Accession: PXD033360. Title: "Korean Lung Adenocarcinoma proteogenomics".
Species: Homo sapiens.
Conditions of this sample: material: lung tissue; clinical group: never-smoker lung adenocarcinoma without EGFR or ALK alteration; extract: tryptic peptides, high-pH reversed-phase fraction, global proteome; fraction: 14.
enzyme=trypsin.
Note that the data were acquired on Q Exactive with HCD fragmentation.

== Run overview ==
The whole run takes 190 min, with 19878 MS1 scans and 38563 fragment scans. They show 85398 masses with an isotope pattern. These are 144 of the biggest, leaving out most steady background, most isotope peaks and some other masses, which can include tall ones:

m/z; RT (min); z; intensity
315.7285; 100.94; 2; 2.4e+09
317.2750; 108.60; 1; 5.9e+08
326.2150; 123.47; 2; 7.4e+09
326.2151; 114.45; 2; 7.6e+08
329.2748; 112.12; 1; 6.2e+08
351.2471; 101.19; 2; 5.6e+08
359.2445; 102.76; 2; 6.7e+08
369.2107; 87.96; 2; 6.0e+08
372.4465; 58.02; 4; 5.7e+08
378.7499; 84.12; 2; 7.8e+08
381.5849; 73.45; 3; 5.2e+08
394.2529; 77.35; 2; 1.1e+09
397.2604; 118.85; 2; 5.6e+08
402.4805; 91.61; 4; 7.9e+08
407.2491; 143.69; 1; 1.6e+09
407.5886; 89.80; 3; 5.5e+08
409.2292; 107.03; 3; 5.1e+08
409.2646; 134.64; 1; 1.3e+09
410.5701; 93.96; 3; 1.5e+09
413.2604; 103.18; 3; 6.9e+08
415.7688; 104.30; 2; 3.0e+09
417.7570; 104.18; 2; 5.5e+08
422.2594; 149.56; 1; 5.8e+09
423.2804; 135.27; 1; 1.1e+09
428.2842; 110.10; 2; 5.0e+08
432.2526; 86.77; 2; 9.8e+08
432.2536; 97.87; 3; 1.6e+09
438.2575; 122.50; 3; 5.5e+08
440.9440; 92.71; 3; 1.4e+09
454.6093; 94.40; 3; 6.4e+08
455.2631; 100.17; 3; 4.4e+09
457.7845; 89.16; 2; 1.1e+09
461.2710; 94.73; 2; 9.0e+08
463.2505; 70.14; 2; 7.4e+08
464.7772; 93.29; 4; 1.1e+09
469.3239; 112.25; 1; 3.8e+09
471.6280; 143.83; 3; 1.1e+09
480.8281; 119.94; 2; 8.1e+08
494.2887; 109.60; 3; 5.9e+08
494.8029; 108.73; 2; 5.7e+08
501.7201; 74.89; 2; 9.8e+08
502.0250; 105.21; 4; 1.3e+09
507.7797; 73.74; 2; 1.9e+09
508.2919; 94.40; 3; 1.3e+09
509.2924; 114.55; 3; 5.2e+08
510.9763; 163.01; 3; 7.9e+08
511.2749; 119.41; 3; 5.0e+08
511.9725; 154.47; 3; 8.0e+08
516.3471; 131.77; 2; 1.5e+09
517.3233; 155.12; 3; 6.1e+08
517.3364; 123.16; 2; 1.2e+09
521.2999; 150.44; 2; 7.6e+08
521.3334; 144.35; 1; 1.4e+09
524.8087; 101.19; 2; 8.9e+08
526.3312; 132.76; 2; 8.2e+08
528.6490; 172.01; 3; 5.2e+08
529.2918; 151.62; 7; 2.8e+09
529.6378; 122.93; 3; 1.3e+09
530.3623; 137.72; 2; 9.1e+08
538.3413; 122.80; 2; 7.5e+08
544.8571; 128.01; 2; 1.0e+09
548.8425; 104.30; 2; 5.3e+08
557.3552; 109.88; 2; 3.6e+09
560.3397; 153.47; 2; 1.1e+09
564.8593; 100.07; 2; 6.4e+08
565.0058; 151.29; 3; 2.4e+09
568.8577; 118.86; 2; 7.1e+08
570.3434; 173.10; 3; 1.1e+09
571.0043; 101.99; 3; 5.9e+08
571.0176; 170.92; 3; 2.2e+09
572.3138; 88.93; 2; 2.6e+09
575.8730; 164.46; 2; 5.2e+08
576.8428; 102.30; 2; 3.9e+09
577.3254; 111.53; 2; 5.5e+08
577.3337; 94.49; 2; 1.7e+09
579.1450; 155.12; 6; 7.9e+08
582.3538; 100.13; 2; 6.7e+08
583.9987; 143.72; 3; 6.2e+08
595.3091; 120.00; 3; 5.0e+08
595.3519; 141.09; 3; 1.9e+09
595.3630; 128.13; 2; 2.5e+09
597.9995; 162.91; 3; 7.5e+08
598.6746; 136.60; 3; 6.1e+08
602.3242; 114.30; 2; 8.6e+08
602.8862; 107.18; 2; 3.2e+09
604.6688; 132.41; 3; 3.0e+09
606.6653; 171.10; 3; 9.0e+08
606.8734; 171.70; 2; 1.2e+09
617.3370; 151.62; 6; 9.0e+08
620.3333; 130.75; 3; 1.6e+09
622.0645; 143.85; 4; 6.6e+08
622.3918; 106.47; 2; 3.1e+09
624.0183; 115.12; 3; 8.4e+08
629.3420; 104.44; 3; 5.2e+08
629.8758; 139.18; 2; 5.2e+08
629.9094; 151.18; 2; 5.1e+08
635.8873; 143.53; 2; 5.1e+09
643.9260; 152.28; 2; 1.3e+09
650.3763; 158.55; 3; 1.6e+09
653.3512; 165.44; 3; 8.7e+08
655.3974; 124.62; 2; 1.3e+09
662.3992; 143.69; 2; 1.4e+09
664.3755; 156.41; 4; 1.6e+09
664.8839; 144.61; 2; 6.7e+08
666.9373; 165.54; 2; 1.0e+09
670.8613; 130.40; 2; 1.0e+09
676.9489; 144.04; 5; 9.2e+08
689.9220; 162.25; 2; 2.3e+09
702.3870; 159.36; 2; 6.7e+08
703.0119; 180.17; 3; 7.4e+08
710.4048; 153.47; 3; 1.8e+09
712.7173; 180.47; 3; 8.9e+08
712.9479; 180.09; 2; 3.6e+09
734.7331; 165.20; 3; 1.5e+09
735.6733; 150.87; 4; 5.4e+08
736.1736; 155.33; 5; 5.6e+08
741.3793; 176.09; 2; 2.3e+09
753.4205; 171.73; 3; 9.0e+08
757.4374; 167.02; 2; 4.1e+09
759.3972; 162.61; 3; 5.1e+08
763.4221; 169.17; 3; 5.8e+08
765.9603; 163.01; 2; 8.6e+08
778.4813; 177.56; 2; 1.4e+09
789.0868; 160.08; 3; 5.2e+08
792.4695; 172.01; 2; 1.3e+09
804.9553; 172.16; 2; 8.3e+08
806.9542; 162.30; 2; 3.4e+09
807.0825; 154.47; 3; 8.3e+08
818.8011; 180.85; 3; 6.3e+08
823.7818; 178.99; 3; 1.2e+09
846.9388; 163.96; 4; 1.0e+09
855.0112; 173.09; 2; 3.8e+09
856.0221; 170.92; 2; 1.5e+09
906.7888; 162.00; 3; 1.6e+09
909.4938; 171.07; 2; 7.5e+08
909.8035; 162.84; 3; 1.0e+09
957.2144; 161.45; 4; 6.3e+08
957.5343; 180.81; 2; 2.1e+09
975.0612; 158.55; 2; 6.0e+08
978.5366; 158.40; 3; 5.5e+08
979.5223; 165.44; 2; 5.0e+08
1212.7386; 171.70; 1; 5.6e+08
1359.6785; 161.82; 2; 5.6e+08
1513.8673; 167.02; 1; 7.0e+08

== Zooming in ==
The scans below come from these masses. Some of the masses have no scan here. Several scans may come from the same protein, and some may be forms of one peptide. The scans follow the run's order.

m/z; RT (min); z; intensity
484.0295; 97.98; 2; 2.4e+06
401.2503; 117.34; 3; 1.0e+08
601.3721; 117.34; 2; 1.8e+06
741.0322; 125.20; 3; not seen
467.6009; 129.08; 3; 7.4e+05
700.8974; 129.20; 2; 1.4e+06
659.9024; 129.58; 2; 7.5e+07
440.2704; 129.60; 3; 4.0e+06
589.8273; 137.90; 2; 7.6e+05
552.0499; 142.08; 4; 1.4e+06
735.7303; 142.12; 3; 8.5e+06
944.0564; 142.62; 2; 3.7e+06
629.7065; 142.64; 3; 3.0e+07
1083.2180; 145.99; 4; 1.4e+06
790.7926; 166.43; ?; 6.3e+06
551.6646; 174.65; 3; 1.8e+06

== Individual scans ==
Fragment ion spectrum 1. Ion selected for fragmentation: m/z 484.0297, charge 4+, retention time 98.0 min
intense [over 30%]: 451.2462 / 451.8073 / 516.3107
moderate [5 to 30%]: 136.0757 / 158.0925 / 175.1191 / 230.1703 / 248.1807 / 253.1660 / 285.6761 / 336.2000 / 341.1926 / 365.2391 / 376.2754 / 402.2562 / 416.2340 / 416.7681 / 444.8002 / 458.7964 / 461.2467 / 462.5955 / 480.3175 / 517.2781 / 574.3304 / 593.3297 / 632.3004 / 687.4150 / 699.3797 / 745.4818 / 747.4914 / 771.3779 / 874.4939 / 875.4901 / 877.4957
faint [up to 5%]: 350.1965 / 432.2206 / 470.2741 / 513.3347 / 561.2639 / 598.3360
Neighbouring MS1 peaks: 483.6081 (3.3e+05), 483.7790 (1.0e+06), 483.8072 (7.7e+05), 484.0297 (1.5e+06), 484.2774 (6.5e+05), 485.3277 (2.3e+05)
Proposed sequence: [TMT6plex]-SK[TMT6plex]IEDIRAEQER at M+1
Est. probability: 99%
Fragment matches:
- 175.1191: y1
- 432.2206: y3
- 561.2639: y4
- 632.3004: y5
- 451.2462: y7^2
- 458.7964: b4^2
- 516.3107: b5^2
- 158.0925: y1-NH3
- 771.3779: y6-NH3
- 470.2741: int IRAE
- 230.1703: cleaved tag

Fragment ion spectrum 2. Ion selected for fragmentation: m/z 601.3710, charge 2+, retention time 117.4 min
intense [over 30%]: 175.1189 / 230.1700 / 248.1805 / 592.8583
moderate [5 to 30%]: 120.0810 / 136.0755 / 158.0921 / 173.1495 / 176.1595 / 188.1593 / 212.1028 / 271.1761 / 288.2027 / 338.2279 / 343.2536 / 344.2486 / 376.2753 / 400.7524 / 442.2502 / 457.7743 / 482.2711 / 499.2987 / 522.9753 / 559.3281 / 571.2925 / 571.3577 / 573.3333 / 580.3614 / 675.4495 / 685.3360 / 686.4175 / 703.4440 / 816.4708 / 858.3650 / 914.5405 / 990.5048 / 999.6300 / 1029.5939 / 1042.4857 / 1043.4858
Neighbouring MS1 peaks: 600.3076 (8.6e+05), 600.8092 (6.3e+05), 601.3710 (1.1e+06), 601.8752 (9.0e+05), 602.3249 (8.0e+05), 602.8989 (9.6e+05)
Proposed sequence: [TMT6plex]-RGFIPNIR
Est. probability: 98%
Fragment matches:
- 175.1189: y1
- 288.2027: y2
- 499.2987: y4
- 816.4708: y7
- 703.4440: b4
- 400.7524: b5^2
- 914.5405: b6
- 457.7743: b6^2
- 158.0921: y1-NH3
- 271.1761: y2-NH3
- 482.2711: y4-NH3
- 573.3333: b3-NH3
- 686.4175: b4-NH3
- 675.4495: a4
- 592.8583: precursor-NH3^2
- 212.1028: int PN
- 120.0810: Imm-F
- 230.1700: cleaved tag

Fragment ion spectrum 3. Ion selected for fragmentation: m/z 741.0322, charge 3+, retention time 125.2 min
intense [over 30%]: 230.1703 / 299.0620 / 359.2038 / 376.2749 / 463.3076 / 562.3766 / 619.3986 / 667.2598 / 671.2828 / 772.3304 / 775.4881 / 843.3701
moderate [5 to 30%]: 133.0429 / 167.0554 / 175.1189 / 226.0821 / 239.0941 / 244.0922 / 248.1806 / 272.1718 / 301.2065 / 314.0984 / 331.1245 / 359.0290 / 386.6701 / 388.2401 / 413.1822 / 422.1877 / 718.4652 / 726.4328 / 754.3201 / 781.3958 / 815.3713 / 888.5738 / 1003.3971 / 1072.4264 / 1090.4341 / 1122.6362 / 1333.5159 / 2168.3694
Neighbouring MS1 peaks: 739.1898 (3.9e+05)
Proposed sequence: [TMT6plex]-GDN[Ammonia-loss]GDTAC[Carbamidomethyl]SNEIGVGVSK[TMT6plex]
Est. probability: 70%
Fragment matches:
- 376.2749: y1
- 463.3076: y2
- 562.3766: y3
- 619.3986: y4
- 718.4652: y5
- 775.4881: y6
- 888.5738: y7
- 671.2828: b5
- 772.3304: b6
- 843.3701: b7
- 1003.3971: b8
- 1090.4341: b9
- 1333.5159: b11
- 754.3201: b6-H2O
- 1072.4264: b9-H2O
- 815.3713: a7
- 226.0821: int NE-H2O
- 244.0922: int NE
- 331.1245: int SNE
- 133.0429: Imm-C(cam)
- 230.1703: cleaved tag

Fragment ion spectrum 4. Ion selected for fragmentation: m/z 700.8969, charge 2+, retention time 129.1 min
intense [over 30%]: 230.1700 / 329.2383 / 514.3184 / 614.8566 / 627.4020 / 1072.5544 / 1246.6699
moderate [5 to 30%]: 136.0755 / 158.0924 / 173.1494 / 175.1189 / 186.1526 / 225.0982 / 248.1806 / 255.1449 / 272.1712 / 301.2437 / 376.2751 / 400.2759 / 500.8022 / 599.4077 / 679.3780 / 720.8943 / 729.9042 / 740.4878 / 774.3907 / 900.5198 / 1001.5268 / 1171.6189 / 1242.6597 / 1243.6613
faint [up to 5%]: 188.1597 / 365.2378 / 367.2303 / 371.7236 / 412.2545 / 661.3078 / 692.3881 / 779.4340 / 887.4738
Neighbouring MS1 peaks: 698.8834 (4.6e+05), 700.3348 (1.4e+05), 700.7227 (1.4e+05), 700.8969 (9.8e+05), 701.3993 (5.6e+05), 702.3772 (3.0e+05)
Proposed sequence: [TMT6plex]-VANIIC[Carbamidomethyl]TQPR
Est. probability: 99%
Fragment matches:
- 175.1189: y1
- 272.1712: y2
- 661.3078: y5
- 774.3907: y6
- 887.4738: y7
- 1001.5268: y8
- 1072.5544: y9
- 329.2383: b1
- 400.2759: b2
- 514.3184: b3
- 627.4020: b4
- 740.4878: b5
- 900.5198: b6
- 158.0924: y1-NH3
- 255.1449: y2-NH3
- 301.2437: a1
- 599.4077: a4
- 692.3881: precursor-NH3^2
- 412.2545: int ANII
- 230.1700: cleaved tag

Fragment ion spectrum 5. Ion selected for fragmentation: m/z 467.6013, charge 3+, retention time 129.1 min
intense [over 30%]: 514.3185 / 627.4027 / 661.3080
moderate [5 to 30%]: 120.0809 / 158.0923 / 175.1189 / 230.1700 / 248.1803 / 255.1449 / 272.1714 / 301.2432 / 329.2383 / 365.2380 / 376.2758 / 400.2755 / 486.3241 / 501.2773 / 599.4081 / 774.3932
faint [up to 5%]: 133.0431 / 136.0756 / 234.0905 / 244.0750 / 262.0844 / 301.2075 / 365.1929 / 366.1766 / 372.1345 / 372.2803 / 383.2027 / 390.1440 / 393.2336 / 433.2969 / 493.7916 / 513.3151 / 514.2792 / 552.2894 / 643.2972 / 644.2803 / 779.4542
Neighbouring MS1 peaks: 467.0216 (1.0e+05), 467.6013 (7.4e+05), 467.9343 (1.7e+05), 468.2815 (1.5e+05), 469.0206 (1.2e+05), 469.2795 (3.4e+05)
The same neutral mass as scan 4, in a different charge state and at about the same time. The peaks in common include that scan's b1, b2, b3, b4, y1, y2, y5 and y6.
Proposed sequence: [TMT6plex]-VANIIC[Carbamidomethyl]TQPR
Est. probability: 99%
Fragment matches:
- 175.1189: y1
- 272.1714: y2
- 501.2773: y4
- 661.3080: y5
- 774.3932: y6
- 329.2383: b1
- 400.2755: b2
- 514.3185: b3
- 627.4027: b4
- 158.0923: y1-NH3
- 255.1449: y2-NH3
- 383.2027: y3-NH3
- 643.2972: y5-H2O
- 644.2803: y5-NH3
- 301.2432: a1
- 372.2803: a2
- 486.3241: a3
- 599.4081: a4
- 234.0905: int C[Carbamidomethyl]T-CO
- 244.0750: int C[Carbamidomethyl]T-H2O
- 262.0844: int C[Carbamidomethyl]T
- 372.1345: int C[Carbamidomethyl]TQ-H2O
- 390.1440: int C[Carbamidomethyl]TQ
- 133.0431: Imm-C(cam)
- 230.1700: cleaved tag

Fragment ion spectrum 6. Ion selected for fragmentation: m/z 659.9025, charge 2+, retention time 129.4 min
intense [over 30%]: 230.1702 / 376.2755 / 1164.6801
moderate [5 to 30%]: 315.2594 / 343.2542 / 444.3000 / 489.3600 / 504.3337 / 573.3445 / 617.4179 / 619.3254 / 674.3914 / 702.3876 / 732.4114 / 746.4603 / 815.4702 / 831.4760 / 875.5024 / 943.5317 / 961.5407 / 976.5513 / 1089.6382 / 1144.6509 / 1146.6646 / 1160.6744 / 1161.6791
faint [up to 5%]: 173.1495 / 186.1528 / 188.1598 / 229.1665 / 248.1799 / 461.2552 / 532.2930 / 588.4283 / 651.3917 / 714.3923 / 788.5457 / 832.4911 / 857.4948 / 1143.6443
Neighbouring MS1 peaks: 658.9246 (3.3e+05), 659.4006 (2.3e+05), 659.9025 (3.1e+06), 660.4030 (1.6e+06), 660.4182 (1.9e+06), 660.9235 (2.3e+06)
Proposed sequence: [TMT6plex]-ITEELQK[TMT6plex]
Est. probability: 90%
Also possible: [TMT6plex]-LTEELQK[TMT6plex] (prob. 5%)
Fragment matches (best match):
- 376.2755: y1
- 504.3337: y2
- 617.4179: y3
- 746.4603: y4
- 875.5024: y5
- 976.5513: y6
- 343.2542: b1
- 444.3000: b2
- 573.3445: b3
- 702.3876: b4
- 815.4702: b5
- 943.5317: b6
- 857.4948: y5-H2O
- 315.2594: a1
- 674.3914: a4
- 651.3917: precursor-NH3^2
- 230.1702: cleaved tag

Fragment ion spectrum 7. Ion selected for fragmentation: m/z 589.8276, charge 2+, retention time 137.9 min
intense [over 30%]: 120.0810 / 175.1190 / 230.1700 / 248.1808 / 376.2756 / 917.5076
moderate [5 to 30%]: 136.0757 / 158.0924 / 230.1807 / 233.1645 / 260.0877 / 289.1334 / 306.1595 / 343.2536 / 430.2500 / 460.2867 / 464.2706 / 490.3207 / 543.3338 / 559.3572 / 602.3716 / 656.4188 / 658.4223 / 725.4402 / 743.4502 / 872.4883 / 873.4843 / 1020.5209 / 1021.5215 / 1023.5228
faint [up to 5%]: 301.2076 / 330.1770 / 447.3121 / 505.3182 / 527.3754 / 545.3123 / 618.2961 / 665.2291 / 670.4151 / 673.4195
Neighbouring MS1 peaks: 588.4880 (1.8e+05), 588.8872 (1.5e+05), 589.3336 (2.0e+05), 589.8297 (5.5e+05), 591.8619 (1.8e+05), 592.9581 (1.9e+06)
Proposed sequence: [TMT6plex]-AEILSEMR at M+1
Est. probability: 99%
Fragment matches:
- 175.1190: y1
- 306.1595: y2
- 301.2076: b1
- 430.2500: b2
- 543.3338: b3
- 656.4188: b4
- 743.4502: b5
- 872.4883: b6
- 158.0924: y1-NH3
- 289.1334: y2-NH3
- 618.2961: y5-NH3
- 725.4402: b5-H2O
- 230.1700: cleaved tag
- 873.4843: b6 iso1

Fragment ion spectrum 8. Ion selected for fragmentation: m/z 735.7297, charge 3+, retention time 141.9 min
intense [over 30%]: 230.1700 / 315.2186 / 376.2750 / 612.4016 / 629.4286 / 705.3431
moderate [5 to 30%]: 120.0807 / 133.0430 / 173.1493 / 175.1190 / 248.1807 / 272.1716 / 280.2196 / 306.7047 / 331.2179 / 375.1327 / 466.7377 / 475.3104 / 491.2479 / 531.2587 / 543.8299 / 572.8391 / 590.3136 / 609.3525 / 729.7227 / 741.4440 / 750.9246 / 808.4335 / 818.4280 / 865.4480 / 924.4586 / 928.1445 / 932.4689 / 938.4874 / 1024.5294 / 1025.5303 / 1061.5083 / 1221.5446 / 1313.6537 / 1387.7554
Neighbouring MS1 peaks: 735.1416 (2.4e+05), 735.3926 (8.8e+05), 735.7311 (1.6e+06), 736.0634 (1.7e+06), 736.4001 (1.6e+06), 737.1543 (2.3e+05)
Proposed sequence: [TMT6plex]-TC[Carbamidomethyl]VDINEC[Carbamidomethyl]LLEPRK[TMT6plex]
Est. probability: 99%
Fragment matches:
- 376.2750: y1
- 629.4286: y3
- 315.2186: y3^2
- 572.8391: y7^2
- 1387.7554: y9
- 750.9246: y10^2
- 808.4335: y11^2
- 331.2179: b1
- 491.2479: b2
- 590.3136: b3
- 705.3431: b4
- 818.4280: b5
- 932.4689: b6
- 1061.5083: b7
- 1221.5446: b8
- 612.4016: y3-NH3
- 306.7047: y3-NH3^2
- 741.4440: y4-NH3
- 729.7227: precursor-H2O^3
- 375.1327: int C[Carbamidomethyl]VD
- 133.0430: Imm-C(cam)
- 230.1700: cleaved tag

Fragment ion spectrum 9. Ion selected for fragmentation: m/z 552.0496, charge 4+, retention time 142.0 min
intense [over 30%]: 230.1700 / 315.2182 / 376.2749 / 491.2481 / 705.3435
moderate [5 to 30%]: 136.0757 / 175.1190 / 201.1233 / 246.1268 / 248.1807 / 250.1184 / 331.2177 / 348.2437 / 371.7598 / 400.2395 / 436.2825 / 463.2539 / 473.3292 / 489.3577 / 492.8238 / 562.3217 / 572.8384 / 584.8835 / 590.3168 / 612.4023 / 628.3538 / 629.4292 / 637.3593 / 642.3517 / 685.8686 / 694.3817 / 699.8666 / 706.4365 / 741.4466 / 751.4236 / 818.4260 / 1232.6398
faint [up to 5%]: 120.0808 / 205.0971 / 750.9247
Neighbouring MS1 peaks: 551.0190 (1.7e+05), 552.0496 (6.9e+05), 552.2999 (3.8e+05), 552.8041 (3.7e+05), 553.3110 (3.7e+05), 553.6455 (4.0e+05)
The same neutral mass as scan 8, in a different charge state and at about the same time. Shared peaks include scan 8's b3, b4, b5, y1, y3, y3^2, y7^2 and y10^2.
Proposed sequence: [TMT6plex]-TC[Carbamidomethyl]VDINEC[Carbamidomethyl]LLEPRK[TMT6plex]
Est. probability: 99%
Fragment matches:
- 376.2749: y1
- 629.4292: y3
- 315.2182: y3^2
- 436.2825: y5^2
- 492.8238: y6^2
- 572.8384: y7^2
- 637.3593: y8^2
- 694.3817: y9^2
- 463.2539: y9^3
- 750.9247: y10^2
- 331.2177: b1
- 491.2481: b2
- 590.3168: b3
- 705.3435: b4
- 818.4260: b5
- 612.4023: y3-NH3
- 741.4466: y4-NH3
- 628.3538: y8-H2O^2
- 685.8686: y9-NH3^2
- 562.3217: a3
- 230.1700: cleaved tag
- 751.4236: y10^2 iso1

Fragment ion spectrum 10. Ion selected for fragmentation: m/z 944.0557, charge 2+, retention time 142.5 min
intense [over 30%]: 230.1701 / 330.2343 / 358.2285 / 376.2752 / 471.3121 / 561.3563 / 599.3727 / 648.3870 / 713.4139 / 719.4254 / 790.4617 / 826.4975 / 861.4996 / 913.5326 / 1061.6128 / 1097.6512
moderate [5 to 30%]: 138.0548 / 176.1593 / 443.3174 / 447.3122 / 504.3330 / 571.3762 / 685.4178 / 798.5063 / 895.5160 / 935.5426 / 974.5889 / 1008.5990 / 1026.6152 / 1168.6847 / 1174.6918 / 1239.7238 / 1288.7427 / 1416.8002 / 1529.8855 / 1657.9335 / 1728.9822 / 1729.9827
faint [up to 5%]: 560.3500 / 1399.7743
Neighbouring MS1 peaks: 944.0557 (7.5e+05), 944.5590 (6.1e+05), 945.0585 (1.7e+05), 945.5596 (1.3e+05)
Proposed sequence: [TMT6plex]-QLQNISLAAASGGAK[TMT6plex]
Est. probability: 99%
Fragment matches:
- 376.2752: y1
- 447.3122: y2
- 504.3330: y3
- 561.3563: y4
- 648.3870: y5
- 719.4254: y6
- 790.4617: y7
- 861.4996: y8
- 974.5889: y9
- 1061.6128: y10
- 1174.6918: y11
- 1288.7427: y12
- 1416.8002: y13
- 1529.8855: y14
- 358.2285: b1
- 471.3121: b2
- 599.3727: b3
- 713.4139: b4
- 826.4975: b5
- 913.5326: b6
- 1026.6152: b7
- 1097.6512: b8
- 1168.6847: b9
- 1239.7238: b10
- 1399.7743: y13-NH3
- 895.5160: b6-H2O
- 1008.5990: b7-H2O
- 330.2343: a1
- 443.3174: a2
- 571.3762: a3
- 685.4178: a4
- 798.5063: a5
- 935.5426: precursor-NH3^2
- 230.1701: cleaved tag

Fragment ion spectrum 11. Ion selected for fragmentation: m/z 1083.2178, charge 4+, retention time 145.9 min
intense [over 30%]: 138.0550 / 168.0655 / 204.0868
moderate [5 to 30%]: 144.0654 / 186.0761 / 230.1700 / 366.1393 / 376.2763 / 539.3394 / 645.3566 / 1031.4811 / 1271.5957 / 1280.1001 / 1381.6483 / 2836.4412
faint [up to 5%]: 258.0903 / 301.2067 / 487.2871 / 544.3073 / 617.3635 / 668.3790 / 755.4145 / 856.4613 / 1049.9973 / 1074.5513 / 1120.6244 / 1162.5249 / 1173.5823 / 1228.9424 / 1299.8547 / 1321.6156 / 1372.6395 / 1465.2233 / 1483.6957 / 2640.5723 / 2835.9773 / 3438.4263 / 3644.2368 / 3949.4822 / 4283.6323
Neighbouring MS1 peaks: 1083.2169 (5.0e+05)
Proposed sequence: [TMT6plex]-AWGTPC[Carbamidomethyl]EMC[Carbamidomethyl]PAVNTSEYK[TMT6plex] carrying about 1769 Da of N-glycan of unsettled composition, taking the precursor as the M+2 isotope peak
Est. probability: 90%
Fragment matches:
- 376.2763: y1
- 539.3394: y2
- 668.3790: y3
- 755.4145: y4
- 856.4613: y5
- 301.2067: b1
- 487.2871: b2
- 544.3073: b3
- 645.3566: b4
- 1031.4811: b7
- 1162.5249: b8
- 617.3635: a4
- 138.0550: HexNAc fragment oxonium
- 144.0654: HexNAc fragment oxonium
- 168.0655: HexNAc-2H2O oxonium
- 186.0761: HexNAc-H2O oxonium
- 204.0868: HexNAc oxonium
- 366.1393: HexHexNAc oxonium
- 1280.1001: Y0^2
- 1381.6483: Y1^2
- 258.0903: int PC[Carbamidomethyl]
- 230.1700: cleaved tag

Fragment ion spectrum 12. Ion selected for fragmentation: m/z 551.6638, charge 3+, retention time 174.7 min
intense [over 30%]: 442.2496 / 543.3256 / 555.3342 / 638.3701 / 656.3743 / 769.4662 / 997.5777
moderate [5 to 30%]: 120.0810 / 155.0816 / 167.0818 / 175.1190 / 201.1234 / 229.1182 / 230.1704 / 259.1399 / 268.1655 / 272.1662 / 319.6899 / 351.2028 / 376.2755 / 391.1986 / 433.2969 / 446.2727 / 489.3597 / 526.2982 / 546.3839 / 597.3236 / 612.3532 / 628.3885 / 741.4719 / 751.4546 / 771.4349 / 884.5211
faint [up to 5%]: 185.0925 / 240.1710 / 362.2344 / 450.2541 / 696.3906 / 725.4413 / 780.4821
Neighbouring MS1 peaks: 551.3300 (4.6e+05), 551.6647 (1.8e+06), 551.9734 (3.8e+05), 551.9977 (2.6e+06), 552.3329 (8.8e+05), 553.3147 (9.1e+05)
Proposed sequence: [TMT6plex]-PDLTLIDLPGITR
Est. probability: 60%
Also possible: [TMT6plex]-PDLTIIDLPGITR (prob. 35%)
Fragment matches (best match):
- 175.1190: y1
- 446.2727: y4
- 543.3256: y5
- 272.1662: y5^2
- 771.4349: y7
- 884.5211: y8
- 442.2496: b2
- 555.3342: b3
- 769.4662: b5
- 997.5777: b7
- 259.1399: y2-NH3
- 526.2982: y5-NH3
- 638.3701: b4-H2O
- 751.4546: b5-H2O
- 741.4719: a5
- 155.0816: int PG
- 201.1234: int DL-CO
- 229.1182: int DL
- 268.1655: int LPG
- 230.1704: cleaved tag

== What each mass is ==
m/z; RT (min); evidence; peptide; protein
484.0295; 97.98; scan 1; [TMT6plex]-SK[TMT6plex]IEDIRAEQER at M+1; MX1
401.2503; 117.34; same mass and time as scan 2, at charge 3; [TMT6plex]-RGFIPNIR; FBN1 (or a close relative)
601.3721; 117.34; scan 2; [TMT6plex]-RGFIPNIR; FBN1 (or a close relative)
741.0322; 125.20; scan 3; [TMT6plex]-GDN[Ammonia-loss]GDTAC[Carbamidomethyl]SNEIGVGVSK[TMT6plex] (uncertain); FBN1, if the peptide is right
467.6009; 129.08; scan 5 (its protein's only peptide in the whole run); [TMT6plex]-VANIIC[Carbamidomethyl]TQPR; DHX57 (rests on one peptide)
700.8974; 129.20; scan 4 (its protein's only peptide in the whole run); [TMT6plex]-VANIIC[Carbamidomethyl]TQPR; DHX57 (rests on one peptide)
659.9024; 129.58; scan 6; [TMT6plex]-ITEELQK[TMT6plex]; MX1 (or a close relative)
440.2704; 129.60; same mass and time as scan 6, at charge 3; [TMT6plex]-ITEELQK[TMT6plex]; MX1 (or a close relative)
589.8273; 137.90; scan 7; [TMT6plex]-AEILSEMR at M+1; OAS3
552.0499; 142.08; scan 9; [TMT6plex]-TC[Carbamidomethyl]VDINEC[Carbamidomethyl]LLEPRK[TMT6plex]; FBN1
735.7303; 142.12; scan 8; [TMT6plex]-TC[Carbamidomethyl]VDINEC[Carbamidomethyl]LLEPRK[TMT6plex]; FBN1
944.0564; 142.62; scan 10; [TMT6plex]-QLQNISLAAASGGAK[TMT6plex]; DYNC1H1
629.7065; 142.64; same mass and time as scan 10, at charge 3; [TMT6plex]-QLQNISLAAASGGAK[TMT6plex]; DYNC1H1
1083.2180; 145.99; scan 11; [TMT6plex]-AWGTPC[Carbamidomethyl]EMC[Carbamidomethyl]PAVNTSEYK[TMT6plex] with an N-glycan of about 1769 Da, composition not settled, taking the precursor as the M+2 isotope peak; FBN1
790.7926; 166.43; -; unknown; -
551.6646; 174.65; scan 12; [TMT6plex]-PDLTLIDLPGITR (I or L uncertain); MX1 (or a close relative)

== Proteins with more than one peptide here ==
- Scans 1, 6 and 12: 3 peptides of Interferon-induced GTP-binding protein Mx1 (MX1, P20591). These scans cover residues 172-184, 353-359 and 504-515 of its 662 residues. 2 of the peptides could also come from a close relative.
- Scans 2, 8, 9 and 11: 3 peptides of Fibrillin-1 (FBN1, P35555). These scans cover residues 233-240, 1569-1586 and 1970-1983 of its 2871 residues. 1 of the peptides could also come from a close relative. Scan 3 may belong here too.